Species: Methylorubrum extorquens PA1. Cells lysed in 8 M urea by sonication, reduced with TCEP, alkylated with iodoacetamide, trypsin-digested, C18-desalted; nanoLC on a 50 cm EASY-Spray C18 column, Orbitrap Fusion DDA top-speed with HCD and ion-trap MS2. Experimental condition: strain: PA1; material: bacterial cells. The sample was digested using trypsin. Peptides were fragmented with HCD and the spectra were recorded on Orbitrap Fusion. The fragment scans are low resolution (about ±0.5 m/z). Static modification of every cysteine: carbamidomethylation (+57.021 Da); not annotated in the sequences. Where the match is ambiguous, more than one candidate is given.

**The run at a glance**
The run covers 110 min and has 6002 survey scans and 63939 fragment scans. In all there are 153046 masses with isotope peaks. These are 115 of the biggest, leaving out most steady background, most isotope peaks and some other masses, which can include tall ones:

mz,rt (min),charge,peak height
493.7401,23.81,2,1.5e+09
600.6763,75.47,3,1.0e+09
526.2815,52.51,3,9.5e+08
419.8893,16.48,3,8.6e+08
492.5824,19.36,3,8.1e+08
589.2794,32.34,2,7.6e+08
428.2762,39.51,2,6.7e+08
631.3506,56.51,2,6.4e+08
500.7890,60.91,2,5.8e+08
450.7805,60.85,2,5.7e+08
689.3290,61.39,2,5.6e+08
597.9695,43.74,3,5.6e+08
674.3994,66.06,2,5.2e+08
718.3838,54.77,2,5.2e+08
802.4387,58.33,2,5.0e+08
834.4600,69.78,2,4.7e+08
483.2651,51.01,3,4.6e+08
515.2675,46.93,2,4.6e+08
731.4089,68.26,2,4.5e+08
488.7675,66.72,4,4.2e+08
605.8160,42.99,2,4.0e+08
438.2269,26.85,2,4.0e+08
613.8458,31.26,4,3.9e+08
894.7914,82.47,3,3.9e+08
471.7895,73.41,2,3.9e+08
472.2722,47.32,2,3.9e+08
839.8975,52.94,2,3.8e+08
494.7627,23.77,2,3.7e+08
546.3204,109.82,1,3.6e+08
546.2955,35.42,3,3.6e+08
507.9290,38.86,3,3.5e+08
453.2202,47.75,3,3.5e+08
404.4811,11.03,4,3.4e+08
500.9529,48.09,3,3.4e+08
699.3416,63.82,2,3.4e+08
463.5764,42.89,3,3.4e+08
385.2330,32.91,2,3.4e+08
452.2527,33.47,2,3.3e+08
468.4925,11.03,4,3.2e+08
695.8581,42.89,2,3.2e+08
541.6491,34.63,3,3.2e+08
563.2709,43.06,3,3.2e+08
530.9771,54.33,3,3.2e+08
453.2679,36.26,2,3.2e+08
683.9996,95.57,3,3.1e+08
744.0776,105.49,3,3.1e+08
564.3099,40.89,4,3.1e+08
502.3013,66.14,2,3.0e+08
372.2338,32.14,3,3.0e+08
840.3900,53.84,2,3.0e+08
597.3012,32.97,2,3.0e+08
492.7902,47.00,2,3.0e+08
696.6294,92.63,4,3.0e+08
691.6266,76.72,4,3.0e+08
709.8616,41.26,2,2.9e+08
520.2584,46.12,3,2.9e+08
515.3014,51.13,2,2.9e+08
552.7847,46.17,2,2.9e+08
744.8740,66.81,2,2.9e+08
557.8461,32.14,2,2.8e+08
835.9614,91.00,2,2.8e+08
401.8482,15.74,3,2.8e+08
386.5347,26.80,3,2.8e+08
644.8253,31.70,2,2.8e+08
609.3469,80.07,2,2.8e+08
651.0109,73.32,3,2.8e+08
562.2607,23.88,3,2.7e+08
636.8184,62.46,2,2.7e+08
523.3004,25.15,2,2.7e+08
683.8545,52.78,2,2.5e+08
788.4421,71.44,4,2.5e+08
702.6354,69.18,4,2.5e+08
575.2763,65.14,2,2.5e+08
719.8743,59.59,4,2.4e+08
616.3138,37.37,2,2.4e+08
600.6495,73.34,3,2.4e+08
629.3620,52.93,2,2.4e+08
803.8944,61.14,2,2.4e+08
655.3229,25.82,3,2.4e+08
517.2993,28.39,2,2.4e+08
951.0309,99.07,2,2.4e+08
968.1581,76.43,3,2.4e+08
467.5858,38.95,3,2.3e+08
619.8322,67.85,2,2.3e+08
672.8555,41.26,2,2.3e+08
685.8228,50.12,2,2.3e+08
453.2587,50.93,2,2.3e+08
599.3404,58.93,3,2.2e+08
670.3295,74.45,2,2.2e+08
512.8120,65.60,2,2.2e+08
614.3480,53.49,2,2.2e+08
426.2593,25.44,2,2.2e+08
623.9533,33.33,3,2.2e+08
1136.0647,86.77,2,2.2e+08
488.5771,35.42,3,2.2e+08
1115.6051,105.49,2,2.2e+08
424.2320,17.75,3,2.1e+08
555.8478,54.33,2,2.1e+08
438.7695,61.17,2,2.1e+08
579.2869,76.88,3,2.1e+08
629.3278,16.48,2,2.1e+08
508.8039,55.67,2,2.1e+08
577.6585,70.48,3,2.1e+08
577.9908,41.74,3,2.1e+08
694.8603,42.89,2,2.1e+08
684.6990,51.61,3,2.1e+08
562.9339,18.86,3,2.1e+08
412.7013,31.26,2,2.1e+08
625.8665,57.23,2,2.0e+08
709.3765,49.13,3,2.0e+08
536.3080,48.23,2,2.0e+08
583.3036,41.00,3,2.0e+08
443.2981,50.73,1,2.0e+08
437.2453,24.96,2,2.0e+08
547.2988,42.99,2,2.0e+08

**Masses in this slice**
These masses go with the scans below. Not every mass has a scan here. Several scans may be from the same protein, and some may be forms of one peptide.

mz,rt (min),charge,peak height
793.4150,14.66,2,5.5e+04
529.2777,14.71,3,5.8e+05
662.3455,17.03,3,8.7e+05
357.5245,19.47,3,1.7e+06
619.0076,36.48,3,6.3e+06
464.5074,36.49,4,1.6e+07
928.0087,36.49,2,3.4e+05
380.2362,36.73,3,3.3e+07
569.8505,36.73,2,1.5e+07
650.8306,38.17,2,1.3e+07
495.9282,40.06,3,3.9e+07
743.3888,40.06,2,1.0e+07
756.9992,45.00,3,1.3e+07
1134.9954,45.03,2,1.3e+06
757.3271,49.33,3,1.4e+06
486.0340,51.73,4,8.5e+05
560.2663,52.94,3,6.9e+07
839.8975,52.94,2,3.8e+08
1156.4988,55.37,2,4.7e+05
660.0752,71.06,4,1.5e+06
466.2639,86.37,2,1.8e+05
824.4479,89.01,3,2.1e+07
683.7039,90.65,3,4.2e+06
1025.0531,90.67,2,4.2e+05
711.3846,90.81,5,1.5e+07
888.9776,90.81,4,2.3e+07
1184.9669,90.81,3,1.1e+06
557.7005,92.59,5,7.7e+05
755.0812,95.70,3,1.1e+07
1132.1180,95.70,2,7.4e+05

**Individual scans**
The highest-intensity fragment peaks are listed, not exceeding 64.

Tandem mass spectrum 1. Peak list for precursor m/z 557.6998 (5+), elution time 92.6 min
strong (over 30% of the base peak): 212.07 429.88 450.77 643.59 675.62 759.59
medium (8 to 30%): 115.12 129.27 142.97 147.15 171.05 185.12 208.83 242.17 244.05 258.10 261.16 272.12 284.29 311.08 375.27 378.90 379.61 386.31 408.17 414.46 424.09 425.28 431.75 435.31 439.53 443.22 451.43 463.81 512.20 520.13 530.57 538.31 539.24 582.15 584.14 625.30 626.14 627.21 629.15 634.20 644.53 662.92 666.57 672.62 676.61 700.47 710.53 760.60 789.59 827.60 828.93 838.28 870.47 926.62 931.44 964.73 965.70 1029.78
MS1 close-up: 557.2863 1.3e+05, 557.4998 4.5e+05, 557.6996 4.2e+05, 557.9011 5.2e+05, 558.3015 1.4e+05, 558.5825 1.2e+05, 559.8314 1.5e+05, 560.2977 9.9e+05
Ions assigned: y1 = 147.15 | y2 = 261.16 | y3 = 408.17 | y13 2+ = 789.59 | b4 = 443.22 | b6 = 643.59 | b7 2+ = 378.90 | b8 = 827.60 | b8 2+ = 414.46 | b9 = 926.62 | y1-H2O = 129.27 | b4-H2O = 425.28 | b6 13C = 644.53
Call: HGFTSLLAVIAPNLPCKPN[Deamidated]TLMFNK
Confidence: 0.50
Not ruled out: HGFTSLLAVIAPN[Deamidated]LPCKPNTLMFNK - 0.30; HGFTSLLAVIAPNLPCKPNTLMFNK picked at isotope +1 - 0.10

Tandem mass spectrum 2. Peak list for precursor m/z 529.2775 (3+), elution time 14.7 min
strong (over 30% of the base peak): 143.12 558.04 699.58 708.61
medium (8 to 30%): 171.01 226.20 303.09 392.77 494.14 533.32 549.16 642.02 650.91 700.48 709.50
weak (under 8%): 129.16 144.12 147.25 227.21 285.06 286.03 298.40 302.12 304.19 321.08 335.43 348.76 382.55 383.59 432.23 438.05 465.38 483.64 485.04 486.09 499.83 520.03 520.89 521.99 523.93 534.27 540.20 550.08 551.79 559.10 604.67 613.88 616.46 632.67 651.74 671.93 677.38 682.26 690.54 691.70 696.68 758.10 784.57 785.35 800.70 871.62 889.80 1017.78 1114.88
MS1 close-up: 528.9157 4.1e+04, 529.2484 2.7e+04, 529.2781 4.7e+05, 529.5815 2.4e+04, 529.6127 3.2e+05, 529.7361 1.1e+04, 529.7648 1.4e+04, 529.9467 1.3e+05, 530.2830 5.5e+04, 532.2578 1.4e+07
Ions assigned: y2 = 303.09 | y3 = 432.23 | y4 = 533.32 | y10 2+ = 558.04 | y12 2+ = 650.91 | y13 2+ = 708.61 | y14 2+ = 758.10 | b2 = 171.01 | y13-H2O 2+ = 699.58 | a2 = 143.12 | y10-H2O 2+ or y10-NH3 2+ = 549.16 | y12-H2O 2+ or b13 2+ = 642.02 | y4 13C = 534.27
Call: AVN[Deamidated]GEPKASVVTEQR
Confidence: 0.95

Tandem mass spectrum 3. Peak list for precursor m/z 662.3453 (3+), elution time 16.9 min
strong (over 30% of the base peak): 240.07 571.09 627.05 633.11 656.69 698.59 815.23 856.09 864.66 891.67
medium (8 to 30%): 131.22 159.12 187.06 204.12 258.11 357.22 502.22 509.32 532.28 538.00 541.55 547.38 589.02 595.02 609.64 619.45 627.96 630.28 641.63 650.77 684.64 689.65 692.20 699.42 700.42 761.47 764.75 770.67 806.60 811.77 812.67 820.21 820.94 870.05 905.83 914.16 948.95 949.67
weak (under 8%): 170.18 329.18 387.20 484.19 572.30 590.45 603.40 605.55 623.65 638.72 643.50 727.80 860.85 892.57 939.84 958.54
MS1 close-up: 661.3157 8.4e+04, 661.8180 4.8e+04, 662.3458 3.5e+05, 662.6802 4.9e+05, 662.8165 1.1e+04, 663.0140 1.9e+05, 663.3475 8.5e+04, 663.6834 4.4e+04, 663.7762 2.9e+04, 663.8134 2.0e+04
Ions assigned: y2 = 204.12 | y6 = 590.45 | y14 2+ = 764.75 | y15 2+ = 815.23 | y16 2+ = 864.66 | y17 2+ = 914.16 | y18 3+ = 638.72 | b2 = 159.12 | b3 = 258.11 | b4 = 357.22 | b12 2+ = 630.28 | b13 2+ = 698.59 | b16 2+ = 856.09 | b17 2+ = 891.67 | y2-NH3 = 187.06 | b3-H2O = 240.07 | a2 = 131.22 | prec-H2O 3+ = 656.69
Call: ASVVTEQRKSATHPFAANA
Confidence: 0.99

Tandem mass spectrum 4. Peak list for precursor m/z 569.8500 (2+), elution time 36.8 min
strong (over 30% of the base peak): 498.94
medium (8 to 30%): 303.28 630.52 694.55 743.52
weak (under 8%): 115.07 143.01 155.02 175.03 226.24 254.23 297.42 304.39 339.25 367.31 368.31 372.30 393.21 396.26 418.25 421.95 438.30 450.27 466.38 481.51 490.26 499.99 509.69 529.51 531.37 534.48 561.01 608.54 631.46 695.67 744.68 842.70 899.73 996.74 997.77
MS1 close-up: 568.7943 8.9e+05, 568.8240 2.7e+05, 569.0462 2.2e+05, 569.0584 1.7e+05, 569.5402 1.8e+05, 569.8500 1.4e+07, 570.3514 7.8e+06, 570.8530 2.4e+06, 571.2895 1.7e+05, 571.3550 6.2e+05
Ions assigned: y1 = 175.03 | y2 = 303.28 | y3 = 418.25 | y4 = 531.37 | y5 = 630.52 | y6 = 743.52 | y8 = 899.73 | y8 2+ = 450.27 | y9 = 996.74 | y9 2+ = 498.94 | y10 2+ = 534.48 | b2 = 143.01 | b5 = 396.26 | a2 = 115.07 | y5 13C = 631.46 | y6 13C = 744.68 | y9 13C = 997.77
Call: AAPGVLVIDKR
Confidence: 0.99

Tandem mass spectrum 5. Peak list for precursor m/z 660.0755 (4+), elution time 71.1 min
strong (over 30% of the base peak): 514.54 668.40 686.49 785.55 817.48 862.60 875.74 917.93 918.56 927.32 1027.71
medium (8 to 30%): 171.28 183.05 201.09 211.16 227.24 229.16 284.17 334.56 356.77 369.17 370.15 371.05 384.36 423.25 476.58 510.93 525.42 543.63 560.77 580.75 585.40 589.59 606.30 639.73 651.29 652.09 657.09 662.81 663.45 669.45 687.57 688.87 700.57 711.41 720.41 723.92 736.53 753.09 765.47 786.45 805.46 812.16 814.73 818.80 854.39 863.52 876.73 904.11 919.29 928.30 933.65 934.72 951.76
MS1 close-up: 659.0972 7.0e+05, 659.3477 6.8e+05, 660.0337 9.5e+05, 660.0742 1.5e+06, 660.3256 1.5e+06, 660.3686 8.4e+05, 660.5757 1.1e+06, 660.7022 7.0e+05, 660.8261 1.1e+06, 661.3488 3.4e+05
Ions assigned: y9 2+ = 589.59 | y11 2+ = 720.41 | y13 2+ = 805.46 | y14 2+ = 862.60 | y15 2+ = 927.32 | b4 = 514.54 | b5 = 585.40 | b6 = 686.49 | b7 = 785.55 | b10 2+ = 543.63 | b15 2+ = 904.11 | b6-H2O = 668.40 | b6-H2O 13C = 669.45 | b6 13C = 687.57 | b7 13C = 786.45
Call: IREDATVENGLN[Deamidated]FWCVSDNLRK
Confidence: 0.55
Not ruled out: IREDATVENGLNFWCVSDN[Deamidated]LRK - 0.20; IREDATVEN[Deamidated]GLNFWCVSDNLRK - 0.15

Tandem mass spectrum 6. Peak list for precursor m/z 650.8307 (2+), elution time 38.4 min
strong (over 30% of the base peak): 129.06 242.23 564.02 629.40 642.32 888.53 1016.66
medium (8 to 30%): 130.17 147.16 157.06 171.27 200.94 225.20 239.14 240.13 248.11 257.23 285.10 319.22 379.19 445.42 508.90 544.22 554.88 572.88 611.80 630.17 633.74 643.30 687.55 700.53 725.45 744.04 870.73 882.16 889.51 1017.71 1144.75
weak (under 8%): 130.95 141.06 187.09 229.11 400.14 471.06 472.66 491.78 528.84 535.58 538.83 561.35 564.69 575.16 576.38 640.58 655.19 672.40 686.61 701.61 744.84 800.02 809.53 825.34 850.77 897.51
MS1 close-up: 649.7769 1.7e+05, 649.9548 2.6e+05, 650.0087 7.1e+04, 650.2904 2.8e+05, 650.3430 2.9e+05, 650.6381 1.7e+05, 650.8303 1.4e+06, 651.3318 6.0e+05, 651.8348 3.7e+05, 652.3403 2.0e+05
Ions assigned: y1 = 147.16 | y2 = 248.11 | y3 = 319.22 | y6 = 725.45 | y7 = 888.53 | y8 = 1016.66 | y8 2+ = 508.90 | y9 = 1144.75 | y9 2+ = 572.88 | b1 = 157.06 | b2 = 285.10 | b4 = 576.38 | y9-H2O 2+ = 564.02 | b5-H2O = 672.40 | a1 = 129.06 | a2 = 257.23 | prec-H2O 2+ = 642.32 | y7 13C = 889.51 | y8 13C = 1017.71
Call: [Carbamyl]-IQKYNYEATK
Confidence: 0.90

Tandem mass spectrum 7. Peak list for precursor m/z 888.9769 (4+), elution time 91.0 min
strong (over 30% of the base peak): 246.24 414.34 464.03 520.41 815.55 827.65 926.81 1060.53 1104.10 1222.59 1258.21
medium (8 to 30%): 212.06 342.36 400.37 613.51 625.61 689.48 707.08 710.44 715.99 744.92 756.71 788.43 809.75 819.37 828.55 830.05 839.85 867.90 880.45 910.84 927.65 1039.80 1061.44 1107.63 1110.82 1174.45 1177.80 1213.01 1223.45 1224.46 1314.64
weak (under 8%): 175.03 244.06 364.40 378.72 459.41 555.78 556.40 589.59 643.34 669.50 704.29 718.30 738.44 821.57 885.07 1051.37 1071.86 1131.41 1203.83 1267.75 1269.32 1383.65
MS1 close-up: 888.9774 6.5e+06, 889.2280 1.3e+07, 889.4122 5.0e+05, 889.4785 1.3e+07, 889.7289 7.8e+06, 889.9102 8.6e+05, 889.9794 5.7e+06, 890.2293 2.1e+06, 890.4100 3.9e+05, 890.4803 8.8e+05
Ions assigned: y2 = 246.24 | y6 = 689.48 | y7 = 788.43 | y10 = 1177.80 | y10 2+ = 589.59 | y14 2+ = 819.37 | y15 2+ = 867.90 | y18 2+ = 1060.53 | y19 3+ = 744.92 | y21 2+ = 1222.59 | y21 3+ = 815.55 | y23 2+ = 1314.64 | b3 = 342.36 | b6 = 643.34 | b7 = 756.71 | b7 2+ = 378.72 | b8 = 827.65 | b8 2+ = 414.34 | b9 = 926.81 | b9 2+ = 464.03 | b10 = 1039.80 | b10 2+ = 520.41 | b11 = 1110.82 | b14 2+ = 718.30 | b17 2+ = 910.84 | b25 2+ = 1383.65 | y18-H2O 2+ = 1051.37 | b6-H2O = 625.61 | b7-H2O = 738.44 | b8 13C = 828.55 | b9 13C = 927.65
Call: HGFTSLLAVIAPNLPCKPNTLMFNKVTINDAR
Confidence: 0.99

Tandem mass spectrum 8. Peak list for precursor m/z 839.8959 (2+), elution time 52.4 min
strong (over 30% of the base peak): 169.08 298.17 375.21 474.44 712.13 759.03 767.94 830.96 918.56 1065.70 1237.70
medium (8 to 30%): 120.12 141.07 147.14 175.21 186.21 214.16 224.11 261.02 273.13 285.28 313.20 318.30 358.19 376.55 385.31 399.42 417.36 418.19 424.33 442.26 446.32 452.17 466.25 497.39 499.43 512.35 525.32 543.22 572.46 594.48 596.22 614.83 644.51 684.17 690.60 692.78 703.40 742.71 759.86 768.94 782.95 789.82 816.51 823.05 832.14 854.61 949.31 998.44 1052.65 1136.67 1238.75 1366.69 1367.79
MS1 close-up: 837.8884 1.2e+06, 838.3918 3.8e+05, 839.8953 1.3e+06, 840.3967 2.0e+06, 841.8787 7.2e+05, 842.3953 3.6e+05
Ions assigned: y1 = 147.14 | y3 = 375.21 | y4 = 474.44 | y6 = 644.51 | y8 = 918.56 | y9 = 1065.70 | y10 = 1136.67 | y11 = 1237.70 | y12 = 1366.69 | y12 2+ = 684.17 | y14 2+ = 767.94 | b4 = 313.20 | b5 = 442.26 | b6 = 543.22 | y14-H2O 2+ = 759.03 | b3-H2O = 224.11 | b5-H2O = 424.33 | b6-H2O = 525.32 | a3 = 214.16 | a4 = 285.28 | prec-H2O 2+ = 830.96 | F immonium = 120.12 | y11 13C = 1238.75 | y12 13C = 1367.79
Call: GSPAETAFCNGLVNNK
Confidence: 0.99

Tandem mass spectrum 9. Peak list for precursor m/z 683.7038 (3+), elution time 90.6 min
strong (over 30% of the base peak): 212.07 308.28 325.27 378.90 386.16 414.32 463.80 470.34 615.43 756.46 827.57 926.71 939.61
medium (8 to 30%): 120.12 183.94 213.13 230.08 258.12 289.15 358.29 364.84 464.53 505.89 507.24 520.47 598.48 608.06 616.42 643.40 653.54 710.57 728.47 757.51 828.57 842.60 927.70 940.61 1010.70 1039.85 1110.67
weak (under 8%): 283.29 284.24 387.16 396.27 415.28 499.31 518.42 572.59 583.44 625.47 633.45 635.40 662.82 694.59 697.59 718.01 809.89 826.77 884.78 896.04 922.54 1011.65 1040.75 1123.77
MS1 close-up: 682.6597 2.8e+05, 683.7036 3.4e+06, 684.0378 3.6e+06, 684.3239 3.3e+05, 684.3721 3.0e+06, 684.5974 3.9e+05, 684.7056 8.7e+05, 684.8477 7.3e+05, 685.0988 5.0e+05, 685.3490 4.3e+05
Relative to scan 7, the neutral mass is about 1503.79 Da lighter. Shared peaks include that scan's b7 2+, b8, b8 2+, b9, b9 2+, b10 2+, b11 and b14 2+. Moved by the same mass, divided by the ion's charge: that scan's y18 2+ to 308.28 (y5 2+ here), y21 2+ to 470.34 (y8 2+ here).
Ions assigned: y2 = 230.08 | y3 = 358.29 | y4 = 518.42 | y5 = 615.43 | y5 2+ = 308.28 | y6 = 728.47 | y6 2+ = 364.84 | y7 = 842.60 | y8 = 939.61 | y8 2+ = 470.34 | y9 = 1010.70 | y9 2+ = 505.89 | y10 = 1123.77 | b6 = 643.40 | b7 = 756.46 | b7 2+ = 378.90 | b8 = 827.57 | b8 2+ = 414.32 | b9 = 926.71 | b9 2+ = 463.80 | b10 2+ = 520.47 | b11 = 1110.67 | b14 2+ = 718.01 | y8-NH3 = 922.54 | b6-H2O = 625.47 | F immonium = 120.12 | y5 13C = 616.42 | b7 13C = 757.51 | b8 13C = 828.57 | b9 13C = 927.70 | y8 13C = 940.61 | y9 13C = 1011.65
Call: HGFTSLLAVIAPNLPCKPN
Confidence: 0.99

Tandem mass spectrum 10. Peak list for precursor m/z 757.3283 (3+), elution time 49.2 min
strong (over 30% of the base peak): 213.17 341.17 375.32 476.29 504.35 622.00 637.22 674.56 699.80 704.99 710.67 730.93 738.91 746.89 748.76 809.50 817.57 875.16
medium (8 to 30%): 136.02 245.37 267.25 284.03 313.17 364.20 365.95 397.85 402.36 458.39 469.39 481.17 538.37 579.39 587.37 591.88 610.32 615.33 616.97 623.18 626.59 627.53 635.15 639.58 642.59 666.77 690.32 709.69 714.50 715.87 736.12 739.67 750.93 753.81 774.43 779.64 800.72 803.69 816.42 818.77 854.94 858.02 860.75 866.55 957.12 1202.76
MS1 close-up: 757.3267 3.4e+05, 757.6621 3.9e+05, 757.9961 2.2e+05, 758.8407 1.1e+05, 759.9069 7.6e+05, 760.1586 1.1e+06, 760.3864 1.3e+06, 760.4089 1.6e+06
Ions assigned: y3 = 375.32 | y4 = 538.37 | y5 = 639.58 | y15 2+ = 809.50 | y16 2+ = 875.16 | b16 2+ = 816.42 | b4-H2O = 341.17 | b17-H2O 2+ = 858.02 | y13 2+ or y6 = 710.67 | b14-H2O 2+ or y20 3+ = 714.50 | Y immonium = 136.02
Call: EN[Deamidated]GGYMTPHEAAGEDATYISR
Confidence: 0.85
Not ruled out: another sequence or form - 0.15

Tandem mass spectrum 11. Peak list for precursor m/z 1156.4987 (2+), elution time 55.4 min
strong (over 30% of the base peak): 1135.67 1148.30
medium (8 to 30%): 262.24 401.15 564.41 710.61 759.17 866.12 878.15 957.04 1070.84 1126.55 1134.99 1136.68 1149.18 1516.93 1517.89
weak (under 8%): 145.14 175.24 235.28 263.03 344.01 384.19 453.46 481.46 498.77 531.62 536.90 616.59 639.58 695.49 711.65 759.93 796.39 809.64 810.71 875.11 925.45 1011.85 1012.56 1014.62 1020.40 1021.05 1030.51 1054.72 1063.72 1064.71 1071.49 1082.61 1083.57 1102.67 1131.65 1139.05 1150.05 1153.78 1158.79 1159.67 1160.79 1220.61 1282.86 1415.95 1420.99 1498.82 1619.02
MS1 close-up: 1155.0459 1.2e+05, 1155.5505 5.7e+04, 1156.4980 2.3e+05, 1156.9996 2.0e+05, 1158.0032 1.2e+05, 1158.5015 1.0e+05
Against scan 10, this peptide measures about 42.02 Da heavier. Shared peaks include that scan's y5, y15 2+ and y16 2+.
Ions assigned: y1 = 175.24 | y2 = 262.24 | y5 = 639.58 | y6 = 710.61 | y10 = 1082.61 | y11 = 1153.78 | y12 = 1282.86 | y14 = 1516.93 | y14 2+ = 759.17 | y15 2+ = 809.64 | y16 2+ = 875.11 | y20 2+ = 1070.84 | b4 = 401.15 | b5 = 564.41 | b6 = 695.49 | b7 = 796.39 | b9 = 1030.51 | b10 = 1159.67 | y11-H2O = 1135.67 | y14-H2O = 1498.82 | y16-H2O 2+ = 866.12 | b4-NH3 = 384.19 | b9-H2O = 1012.56 | a10 = 1131.65 | y6 13C = 711.65 | y10 13C = 1083.57 | b10 13C = 1160.79 | y14 13C = 1517.89
Call: [Carbamyl]-ENGGYMTPHEAAGEDATYISR
Confidence: 0.90

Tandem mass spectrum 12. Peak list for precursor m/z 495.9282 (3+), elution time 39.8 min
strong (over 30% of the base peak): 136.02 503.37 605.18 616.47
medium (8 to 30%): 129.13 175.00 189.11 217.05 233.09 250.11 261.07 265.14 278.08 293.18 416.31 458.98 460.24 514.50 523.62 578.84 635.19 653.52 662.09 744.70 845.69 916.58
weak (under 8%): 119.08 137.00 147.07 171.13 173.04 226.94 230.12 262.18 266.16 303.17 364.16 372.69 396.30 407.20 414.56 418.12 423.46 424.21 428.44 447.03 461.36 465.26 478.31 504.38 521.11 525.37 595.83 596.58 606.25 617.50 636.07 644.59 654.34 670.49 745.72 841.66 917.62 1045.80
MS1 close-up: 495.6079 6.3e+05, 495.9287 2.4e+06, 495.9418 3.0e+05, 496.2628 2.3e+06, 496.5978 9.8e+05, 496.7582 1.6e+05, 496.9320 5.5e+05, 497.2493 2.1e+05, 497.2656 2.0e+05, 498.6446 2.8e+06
Ions assigned: y1 = 175.00 | y2 = 303.17 | y3 = 416.31 | y4 = 503.37 | y5 = 616.47 | y6 = 744.70 | y7 = 845.69 | y8 = 916.58 | y8 2+ = 458.98 | y9 = 1045.80 | y9 2+ = 523.62 | y10 2+ = 605.18 | y11 2+ = 662.09 | b2 = 278.08 | y9-H2O 2+ = 514.50 | b2-NH3 = 261.07 | b3-NH3 = 424.21 | a2 = 250.11 | Y immonium = 136.02 | y4 13C = 504.38 | y5 13C = 617.50 | y6 13C = 745.72 | y8 13C = 917.62
Call: YNYEATKLSIQR
Confidence: 0.99

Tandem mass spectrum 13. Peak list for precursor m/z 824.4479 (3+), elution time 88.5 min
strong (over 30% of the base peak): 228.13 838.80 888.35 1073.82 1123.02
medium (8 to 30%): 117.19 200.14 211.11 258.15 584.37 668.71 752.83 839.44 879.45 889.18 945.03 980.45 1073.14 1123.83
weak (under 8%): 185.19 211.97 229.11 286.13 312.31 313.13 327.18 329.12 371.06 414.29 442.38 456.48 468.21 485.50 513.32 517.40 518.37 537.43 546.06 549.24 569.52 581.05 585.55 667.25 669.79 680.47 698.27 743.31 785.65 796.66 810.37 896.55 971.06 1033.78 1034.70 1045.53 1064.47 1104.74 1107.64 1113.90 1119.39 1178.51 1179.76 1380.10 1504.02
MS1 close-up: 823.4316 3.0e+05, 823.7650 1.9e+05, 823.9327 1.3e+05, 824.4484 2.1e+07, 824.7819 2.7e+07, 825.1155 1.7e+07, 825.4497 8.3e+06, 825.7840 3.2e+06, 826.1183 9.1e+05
Ions assigned: y3 = 329.12 | y4 = 442.38 | y6 = 668.71 | y8 = 896.55 | y9 = 1033.78 | y9 2+ = 517.40 | y10 = 1104.74 | y12 2+ = 667.25 | y14 = 1504.02 | y14 2+ = 752.83 | y16 2+ = 838.80 | y17 2+ = 888.35 | y19 2+ = 980.45 | y21 2+ = 1073.14 | y22 2+ = 1123.02 | b2 = 228.13 | b3 = 327.18 | b5 = 513.32 | b6 = 584.37 | b8 = 796.66 | y3-NH3 = 312.31 | y5-H2O = 537.43 | b2-NH3 = 211.11 | b7-NH3 = 680.47 | a2 = 200.14 | b6 13C = 585.55 | y6 13C = 669.79 | y9 13C = 1034.70
Call: VQVGEALVGDGNEVAHIDLIIGPR
Confidence: 0.99

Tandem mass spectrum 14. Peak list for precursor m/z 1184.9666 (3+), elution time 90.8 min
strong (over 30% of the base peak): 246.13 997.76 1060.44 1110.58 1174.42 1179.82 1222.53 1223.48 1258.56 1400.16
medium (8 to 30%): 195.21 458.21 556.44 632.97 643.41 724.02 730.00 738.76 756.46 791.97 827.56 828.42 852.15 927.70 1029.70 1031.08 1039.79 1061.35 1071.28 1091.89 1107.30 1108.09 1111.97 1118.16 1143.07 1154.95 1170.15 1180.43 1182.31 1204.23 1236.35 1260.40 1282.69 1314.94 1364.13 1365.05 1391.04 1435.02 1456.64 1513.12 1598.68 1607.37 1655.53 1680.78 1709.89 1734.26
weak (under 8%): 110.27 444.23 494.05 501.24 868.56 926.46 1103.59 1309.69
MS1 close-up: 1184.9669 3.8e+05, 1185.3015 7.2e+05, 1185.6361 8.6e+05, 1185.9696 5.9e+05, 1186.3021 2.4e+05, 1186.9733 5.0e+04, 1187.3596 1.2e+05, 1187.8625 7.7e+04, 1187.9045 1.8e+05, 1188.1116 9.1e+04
Same neutral mass as scan 7, in a different charge state and at about the same time. Recurring here: that scan's b7, b8, b9, b10, b11, y2, y18 2+ and y21 2+.
Ions assigned: y2 = 246.13 | y18 2+ = 1060.44 | y21 2+ = 1222.53 | y24 2+ = 1364.13 | b2 = 195.21 | b6 = 643.41 | b7 = 756.46 | b8 = 827.56 | b9 = 926.46 | b10 = 1039.79 | b11 = 1110.58 | b14 = 1435.02 | b30 3+ = 1103.59 | y4-NH3 = 458.21 | b22-H2O 2+ or a12 = 1179.82
Call: HGFTSLLAVIAPNLPCKPNTLMFNKVTINDAR
Confidence: 0.90

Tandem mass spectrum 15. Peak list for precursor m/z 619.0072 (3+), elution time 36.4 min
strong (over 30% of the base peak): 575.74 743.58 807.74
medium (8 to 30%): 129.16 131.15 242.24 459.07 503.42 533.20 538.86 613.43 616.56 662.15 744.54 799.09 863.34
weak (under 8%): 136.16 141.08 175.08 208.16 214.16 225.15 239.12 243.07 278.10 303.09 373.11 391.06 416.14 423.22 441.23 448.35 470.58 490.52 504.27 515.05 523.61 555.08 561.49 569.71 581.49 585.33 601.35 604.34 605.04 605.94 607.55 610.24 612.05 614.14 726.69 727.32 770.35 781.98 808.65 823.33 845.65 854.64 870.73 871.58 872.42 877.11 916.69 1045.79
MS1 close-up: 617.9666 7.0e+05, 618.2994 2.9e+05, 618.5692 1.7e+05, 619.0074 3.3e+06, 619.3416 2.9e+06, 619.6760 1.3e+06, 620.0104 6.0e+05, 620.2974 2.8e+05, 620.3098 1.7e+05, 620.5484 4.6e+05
Against scan 12, this peptide measures about 369.24 Da heavier. Recurring here: that scan's y6, y7, y8, y8 2+, y9, y9 2+, y10 2+ and y11 2+.
Ions assigned: y4 = 503.42 | y5 = 616.56 | y6 = 744.54 | y7 = 845.65 | y8 = 916.69 | y8 2+ = 459.07 | y9 = 1045.79 | y9 2+ = 523.61 | y10 2+ = 605.04 | y11 2+ = 662.15 | y12 2+ = 743.58 | y13 2+ = 807.74 | y13 3+ = 538.86 | y14 2+ = 871.58 | b2 = 242.24 | b7 2+ = 470.58 | prec-H2O 3+ = 613.43 | Y immonium = 136.16 | y4 13C = 504.27
Call: IQKYNYEATKLSIQR
Confidence: 0.99

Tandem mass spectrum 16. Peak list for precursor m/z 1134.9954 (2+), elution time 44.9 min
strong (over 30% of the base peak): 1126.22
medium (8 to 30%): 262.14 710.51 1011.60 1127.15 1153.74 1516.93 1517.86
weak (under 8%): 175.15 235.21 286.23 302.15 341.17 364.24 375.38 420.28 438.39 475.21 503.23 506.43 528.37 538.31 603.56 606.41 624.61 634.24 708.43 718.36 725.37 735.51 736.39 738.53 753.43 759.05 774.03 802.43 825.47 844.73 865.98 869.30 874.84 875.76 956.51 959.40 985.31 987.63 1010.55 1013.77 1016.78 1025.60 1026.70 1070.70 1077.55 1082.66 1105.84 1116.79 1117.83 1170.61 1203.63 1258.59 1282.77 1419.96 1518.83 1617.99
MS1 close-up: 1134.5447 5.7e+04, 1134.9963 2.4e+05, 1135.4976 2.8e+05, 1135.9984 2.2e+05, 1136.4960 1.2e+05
Compared with scan 11, the neutral mass is about 43.01 Da lighter. The peaks in common include that scan's y2, y6, y10, y11, y12, y14, y14 2+ and y20 2+. Shifted by that mass: scan 11's b7 to 753.43, b9 to 987.63.
Ions assigned: y1 = 175.15 | y2 = 262.14 | y3 = 375.38 | y4 = 538.31 | y6 = 710.51 | y7 = 825.47 | y9 = 1011.60 | y10 = 1082.66 | y11 = 1153.74 | y12 = 1282.77 | y14 = 1516.93 | y14 2+ = 759.05 | y15 = 1617.99 | y19 2+ = 1013.77 | y20 2+ = 1070.70 | b7 = 753.43 | b9 = 987.63 | b12 = 1258.59 | b4-NH3 = 341.17 | b5-H2O = 503.23 | b7-H2O = 735.51 | b7-NH3 = 736.39 | b11-NH3 = 1170.61 | a7 = 725.37 | prec-H2O 2+ = 1126.22 | y14 13C = 1517.86
Call: ENGGYMTPHEAAGEDATYISR
Confidence: 0.99

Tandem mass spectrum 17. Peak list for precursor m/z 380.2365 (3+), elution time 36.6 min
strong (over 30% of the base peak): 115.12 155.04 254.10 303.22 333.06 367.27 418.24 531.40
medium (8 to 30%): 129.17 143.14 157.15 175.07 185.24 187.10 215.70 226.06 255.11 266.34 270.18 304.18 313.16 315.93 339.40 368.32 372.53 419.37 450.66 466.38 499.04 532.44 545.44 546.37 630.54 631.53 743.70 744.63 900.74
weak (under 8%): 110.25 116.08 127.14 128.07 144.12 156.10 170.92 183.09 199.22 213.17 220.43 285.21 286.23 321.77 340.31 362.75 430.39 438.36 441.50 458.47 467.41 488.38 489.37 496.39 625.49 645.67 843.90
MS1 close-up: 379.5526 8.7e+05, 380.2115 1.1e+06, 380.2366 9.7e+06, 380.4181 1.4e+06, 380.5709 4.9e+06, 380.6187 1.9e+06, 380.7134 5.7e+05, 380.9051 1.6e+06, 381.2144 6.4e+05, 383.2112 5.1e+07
The same neutral mass as scan 4, at another charge and at about the same time. Shared peaks include that scan's y1, y2, y3, y4, y5, y6, y8 2+ and y9 2+.
Ions assigned: y1 = 175.07 | y2 = 303.22 | y3 = 418.24 | y4 = 531.40 | y4 2+ = 266.34 | y5 = 630.54 | y5 2+ = 315.93 | y6 = 743.70 | y6 2+ = 372.53 | y8 2+ = 450.66 | y9 2+ = 499.04 | y9 3+ = 333.06 | b2 = 143.14 | y1-H2O = 157.15 | y2-H2O = 285.21 | a2 = 115.12
Call: AAPGVLVIDKR
Confidence: 0.99

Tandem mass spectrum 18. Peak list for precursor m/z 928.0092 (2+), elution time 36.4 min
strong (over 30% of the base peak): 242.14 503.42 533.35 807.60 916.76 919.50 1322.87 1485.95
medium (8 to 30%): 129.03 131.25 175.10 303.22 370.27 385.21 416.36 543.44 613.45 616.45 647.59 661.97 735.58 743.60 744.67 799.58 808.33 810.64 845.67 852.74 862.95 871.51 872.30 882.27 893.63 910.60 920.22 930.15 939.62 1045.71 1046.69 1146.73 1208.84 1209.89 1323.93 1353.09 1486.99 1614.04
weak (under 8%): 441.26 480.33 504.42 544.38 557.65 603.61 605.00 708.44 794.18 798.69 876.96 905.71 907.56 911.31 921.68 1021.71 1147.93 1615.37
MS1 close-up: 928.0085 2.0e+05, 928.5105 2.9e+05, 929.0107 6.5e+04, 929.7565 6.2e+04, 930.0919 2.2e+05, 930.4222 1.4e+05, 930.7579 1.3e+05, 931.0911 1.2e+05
Same neutral mass as scan 15, at another charge and at about the same time. Recurring here: scan 15's y7, y8, y9, y10 2+, y11 2+, y12 2+, y13 2+ and y14 2+.
Ions assigned: y2 = 303.22 | y3 = 416.36 | y4 = 503.42 | y5 = 616.45 | y7 = 845.67 | y8 = 916.76 | y9 = 1045.71 | y10 = 1208.84 | y10 2+ = 605.00 | y11 = 1322.87 | y11 2+ = 661.97 | y12 = 1485.95 | y12 2+ = 743.60 | y13 = 1614.04 | y13 2+ = 807.60 | y14 2+ = 871.51 | b2 = 242.14 | b3 = 370.27 | b4 = 533.35 | b5 = 647.59 | b6 = 810.64 | b7 = 939.62 | y13-H2O 2+ = 798.69 | b7-H2O = 921.68 | prec-H2O 2+ = 919.50 | y4 13C = 504.42 | y9 13C = 1046.69 | y10 13C = 1209.89 | y11 13C = 1323.93 | y12 13C = 1486.99
Call: IQKYNYEATKLSIQR
Confidence: 0.99

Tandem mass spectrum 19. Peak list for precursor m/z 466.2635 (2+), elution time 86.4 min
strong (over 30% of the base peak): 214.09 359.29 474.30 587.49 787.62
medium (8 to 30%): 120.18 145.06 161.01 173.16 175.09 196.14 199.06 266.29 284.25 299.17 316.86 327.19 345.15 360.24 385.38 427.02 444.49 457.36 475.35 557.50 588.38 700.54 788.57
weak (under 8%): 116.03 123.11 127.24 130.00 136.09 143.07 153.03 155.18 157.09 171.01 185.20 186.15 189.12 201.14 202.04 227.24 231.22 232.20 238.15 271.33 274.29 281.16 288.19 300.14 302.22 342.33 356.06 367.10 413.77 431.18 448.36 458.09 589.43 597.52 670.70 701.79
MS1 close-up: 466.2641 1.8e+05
Ions assigned: y1 = 175.09 | y2 = 288.19 | y4 = 474.30 | y5 = 587.49 | b2 = 189.12 | y1-H2O = 157.09 | b2-H2O = 171.01 | a2 = 161.01 | b3-H2O or y3-H2O = 327.19 | b3 or y3 = 345.15 | prec-H2O 2+ = 457.36 | y4 13C = 475.35 | y5 13C = 588.38
Call: GMRIEGIR
Confidence: 0.65
Not ruled out: another sequence or form - 0.35

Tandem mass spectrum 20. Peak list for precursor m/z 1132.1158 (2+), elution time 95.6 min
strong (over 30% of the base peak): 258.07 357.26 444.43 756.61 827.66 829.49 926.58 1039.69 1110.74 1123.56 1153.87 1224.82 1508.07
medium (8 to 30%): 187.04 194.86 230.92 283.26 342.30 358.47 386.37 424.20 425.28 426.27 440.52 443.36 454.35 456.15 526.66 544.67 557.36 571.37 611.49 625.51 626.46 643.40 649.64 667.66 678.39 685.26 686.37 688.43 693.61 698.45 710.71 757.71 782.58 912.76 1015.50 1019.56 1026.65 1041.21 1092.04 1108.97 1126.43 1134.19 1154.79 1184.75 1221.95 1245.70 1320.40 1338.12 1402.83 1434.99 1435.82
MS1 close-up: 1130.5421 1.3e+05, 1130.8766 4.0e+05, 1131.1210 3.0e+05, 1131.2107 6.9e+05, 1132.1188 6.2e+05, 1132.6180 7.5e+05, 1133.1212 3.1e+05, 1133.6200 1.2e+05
Against scan 9, this peptide measures about 214.13 Da heavier. The peaks in common include scan 9's b6, b7, b8, b9 and b11. Moved by the same mass: that scan's y2 to 444.43 (y4 here), y5 to 829.49 (y7 here), y8 to 1153.87 (y10 here), y9 to 1224.82 (y11 here), y10 to 1338.12 (y12 here).
Ions assigned: y4 = 444.43 | y7 = 829.49 | y10 = 1153.87 | y11 = 1224.82 | y12 = 1338.12 | y14 = 1508.07 | b3 = 342.30 | b4 = 443.36 | b6 = 643.40 | b7 = 756.61 | b8 = 827.66 | b9 = 926.58 | b10 = 1039.69 | b11 = 1110.74 | b14 = 1434.99 | b6-H2O = 625.51 | prec-H2O 2+ = 1123.56 | b7 13C = 757.71 | y10 13C = 1154.79 | b14 13C = 1435.82
Call: HGFTSLLAVIAPNLPCKPNTL
Confidence: 0.99

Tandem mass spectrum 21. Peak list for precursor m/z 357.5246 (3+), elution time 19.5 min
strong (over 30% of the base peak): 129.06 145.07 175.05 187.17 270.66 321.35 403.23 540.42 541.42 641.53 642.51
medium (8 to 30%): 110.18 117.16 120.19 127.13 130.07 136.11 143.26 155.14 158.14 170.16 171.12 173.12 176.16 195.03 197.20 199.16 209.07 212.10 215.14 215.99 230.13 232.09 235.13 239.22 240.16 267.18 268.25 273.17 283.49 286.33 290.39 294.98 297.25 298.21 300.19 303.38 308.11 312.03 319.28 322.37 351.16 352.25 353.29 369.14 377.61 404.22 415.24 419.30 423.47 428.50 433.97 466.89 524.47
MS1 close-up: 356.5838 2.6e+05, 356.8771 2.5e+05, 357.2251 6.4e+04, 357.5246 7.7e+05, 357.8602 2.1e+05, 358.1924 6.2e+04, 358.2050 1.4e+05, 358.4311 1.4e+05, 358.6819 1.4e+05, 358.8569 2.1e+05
Ions assigned: y1 = 175.05 | y2 = 290.39 | y3 = 403.23 | y4 = 540.42 | y5 = 641.53 | y5 2+ = 321.35 | y7 2+ = 428.50 | b2 = 145.07 | b2-H2O = 127.13 | a2 = 117.16 | H immonium = 110.18 | y5 13C = 642.51
Call: SGATLTHIDR
Confidence: 0.99

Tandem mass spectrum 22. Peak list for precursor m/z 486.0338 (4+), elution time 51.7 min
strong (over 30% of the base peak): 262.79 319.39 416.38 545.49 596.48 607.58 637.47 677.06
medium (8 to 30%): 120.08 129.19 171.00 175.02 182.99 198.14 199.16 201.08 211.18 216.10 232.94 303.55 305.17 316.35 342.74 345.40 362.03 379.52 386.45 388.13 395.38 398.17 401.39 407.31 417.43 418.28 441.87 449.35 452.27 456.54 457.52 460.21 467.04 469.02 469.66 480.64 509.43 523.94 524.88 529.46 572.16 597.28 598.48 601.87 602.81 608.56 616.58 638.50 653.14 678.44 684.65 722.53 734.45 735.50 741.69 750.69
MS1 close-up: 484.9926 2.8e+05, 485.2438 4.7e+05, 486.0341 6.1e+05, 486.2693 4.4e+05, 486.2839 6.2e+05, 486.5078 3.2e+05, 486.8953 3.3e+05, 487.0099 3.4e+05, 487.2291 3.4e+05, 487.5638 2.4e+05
Ions assigned: y6 = 684.65 | y10 2+ = 596.48 | y11 2+ = 653.14 | b3 = 395.38 | b4 2+ = 262.79 | b5 = 637.47 | b5 2+ = 319.39 | b12 2+ = 734.45 | a1 or y1-H2O = 129.19 | b5 13C = 638.50
Call: RTHELIPLCHPLLITK
Confidence: 0.95

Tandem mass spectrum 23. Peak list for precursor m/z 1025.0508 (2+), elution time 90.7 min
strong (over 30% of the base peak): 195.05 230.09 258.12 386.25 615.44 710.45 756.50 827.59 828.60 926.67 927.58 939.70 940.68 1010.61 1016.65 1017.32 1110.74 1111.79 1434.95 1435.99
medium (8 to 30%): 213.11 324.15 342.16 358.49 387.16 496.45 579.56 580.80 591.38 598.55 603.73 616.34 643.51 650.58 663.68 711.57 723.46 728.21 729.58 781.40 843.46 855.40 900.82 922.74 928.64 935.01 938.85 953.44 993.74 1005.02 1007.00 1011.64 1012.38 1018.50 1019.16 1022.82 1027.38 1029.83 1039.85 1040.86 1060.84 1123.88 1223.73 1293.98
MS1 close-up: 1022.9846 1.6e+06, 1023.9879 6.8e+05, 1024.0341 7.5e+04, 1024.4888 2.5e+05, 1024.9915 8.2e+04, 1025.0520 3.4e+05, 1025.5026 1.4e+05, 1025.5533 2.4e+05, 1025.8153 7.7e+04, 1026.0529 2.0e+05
Same neutral mass as scan 9, at another charge and at about the same time. The peaks in common include that scan's b7, b8, b9, b11, y2, y5, y8 and y9.
Ions assigned: y2 = 230.09 | y5 = 615.44 | y8 = 939.70 | y9 = 1010.61 | b3 = 342.16 | b6 = 643.51 | b7 = 756.50 | b8 = 827.59 | b9 = 926.67 | b10 = 1039.85 | b11 = 1110.74 | b14 = 1434.95 | y6-H2O = 710.45 | y5 13C = 616.34 | b9 13C = 927.58 | y8 13C = 940.68 | y9 13C = 1011.64 | b11 13C = 1111.79 | b14 13C = 1435.99
Call: HGFTSLLAVIAPNLPCKPN
Confidence: 0.99

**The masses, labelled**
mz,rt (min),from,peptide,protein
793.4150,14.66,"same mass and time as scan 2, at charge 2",AVN[Deamidated]GEPKASVVTEQR,"5,6,7,8-tetrahydromethanopterin hydro-lyase (B7KXE2)"
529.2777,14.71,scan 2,AVN[Deamidated]GEPKASVVTEQR,"5,6,7,8-tetrahydromethanopterin hydro-lyase (B7KXE2)"
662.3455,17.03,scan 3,ASVVTEQRKSATHPFAANA,"5,6,7,8-tetrahydromethanopterin hydro-lyase (B7KXE2)"
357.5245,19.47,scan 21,SGATLTHIDR,moaC
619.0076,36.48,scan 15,IQKYNYEATKLSIQR,"5,6,7,8-tetrahydromethanopterin hydro-lyase (B7KXE2)"
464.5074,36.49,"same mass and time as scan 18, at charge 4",IQKYNYEATKLSIQR,"5,6,7,8-tetrahydromethanopterin hydro-lyase (B7KXE2)"
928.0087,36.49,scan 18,IQKYNYEATKLSIQR,"5,6,7,8-tetrahydromethanopterin hydro-lyase (B7KXE2)"
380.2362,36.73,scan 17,AAPGVLVIDKR,asd
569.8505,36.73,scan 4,AAPGVLVIDKR,asd
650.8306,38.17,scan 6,[Carbamyl]-IQKYNYEATK,"5,6,7,8-tetrahydromethanopterin hydro-lyase (B7KXE2)"
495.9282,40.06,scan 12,YNYEATKLSIQR,"5,6,7,8-tetrahydromethanopterin hydro-lyase (B7KXE2)"
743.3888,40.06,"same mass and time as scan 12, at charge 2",YNYEATKLSIQR,"5,6,7,8-tetrahydromethanopterin hydro-lyase (B7KXE2)"
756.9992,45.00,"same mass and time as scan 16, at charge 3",ENGGYMTPHEAAGEDATYISR,asd
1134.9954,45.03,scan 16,ENGGYMTPHEAAGEDATYISR,asd
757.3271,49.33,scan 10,EN[Deamidated]GGYMTPHEAAGEDATYISR,asd
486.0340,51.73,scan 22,RTHELIPLCHPLLITK,moaC
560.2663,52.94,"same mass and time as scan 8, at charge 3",GSPAETAFCNGLVNNK,"5,6,7,8-tetrahydromethanopterin hydro-lyase (B7KXE2)"
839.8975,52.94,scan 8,GSPAETAFCNGLVNNK,"5,6,7,8-tetrahydromethanopterin hydro-lyase (B7KXE2)"
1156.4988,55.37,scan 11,[Carbamyl]-ENGGYMTPHEAAGEDATYISR,asd
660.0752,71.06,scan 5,IREDATVENGLN[Deamidated]FWCVSDNLRK (site uncertain),asd
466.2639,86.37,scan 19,GMRIEGIR (uncertain),"moaC, if the peptide is right"
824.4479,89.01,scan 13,VQVGEALVGDGNEVAHIDLIIGPR,"5,6,7,8-tetrahydromethanopterin hydro-lyase (B7KXE2)"
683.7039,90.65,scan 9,HGFTSLLAVIAPNLPCKPN,"5,6,7,8-tetrahydromethanopterin hydro-lyase (B7KXE2)"
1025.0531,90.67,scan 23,HGFTSLLAVIAPNLPCKPN,"5,6,7,8-tetrahydromethanopterin hydro-lyase (B7KXE2)"
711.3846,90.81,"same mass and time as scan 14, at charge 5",HGFTSLLAVIAPNLPCKPNTLMFNKVTINDAR,"5,6,7,8-tetrahydromethanopterin hydro-lyase (B7KXE2)"
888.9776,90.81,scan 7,HGFTSLLAVIAPNLPCKPNTLMFNKVTINDAR,"5,6,7,8-tetrahydromethanopterin hydro-lyase (B7KXE2)"
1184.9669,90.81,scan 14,HGFTSLLAVIAPNLPCKPNTLMFNKVTINDAR,"5,6,7,8-tetrahydromethanopterin hydro-lyase (B7KXE2)"
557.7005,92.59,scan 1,HGFTSLLAVIAPNLPCKPN[Deamidated]TLMFNK (modification uncertain),"5,6,7,8-tetrahydromethanopterin hydro-lyase (B7KXE2)"
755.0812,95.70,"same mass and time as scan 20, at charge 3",HGFTSLLAVIAPNLPCKPNTL,"5,6,7,8-tetrahydromethanopterin hydro-lyase (B7KXE2)"
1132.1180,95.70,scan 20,HGFTSLLAVIAPNLPCKPNTL,"5,6,7,8-tetrahydromethanopterin hydro-lyase (B7KXE2)"

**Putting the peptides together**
- Scans 1, 2, 3, 6, 7, 8, 9, 12, 13, 14, 15, 18, 20 and 23: 11 peptides of 5,6,7,8-tetrahydromethanopterin hydro-lyase (Mchl_2169, B7KXE2, Methylorubrum extorquens). These scans cover residues 7-78 and 130-170 of its 170 residues.
- Scans 4, 5, 10, 11, 16 and 17: 3 peptides of Aspartate-semialdehyde dehydrogenase (asd, B7KQK4, Methylorubrum extorquens). These scans cover residues 265-318 of its 344 residues.
- Scans 21 and 22: 2 peptides of Cyclic pyranopterin monophosphate synthase (moaC, A0A1P8QMQ8, Methylorubrum extorquens). These scans cover residues 2-11 and 70-85 of its 161 residues. Scan 19 may belong here too.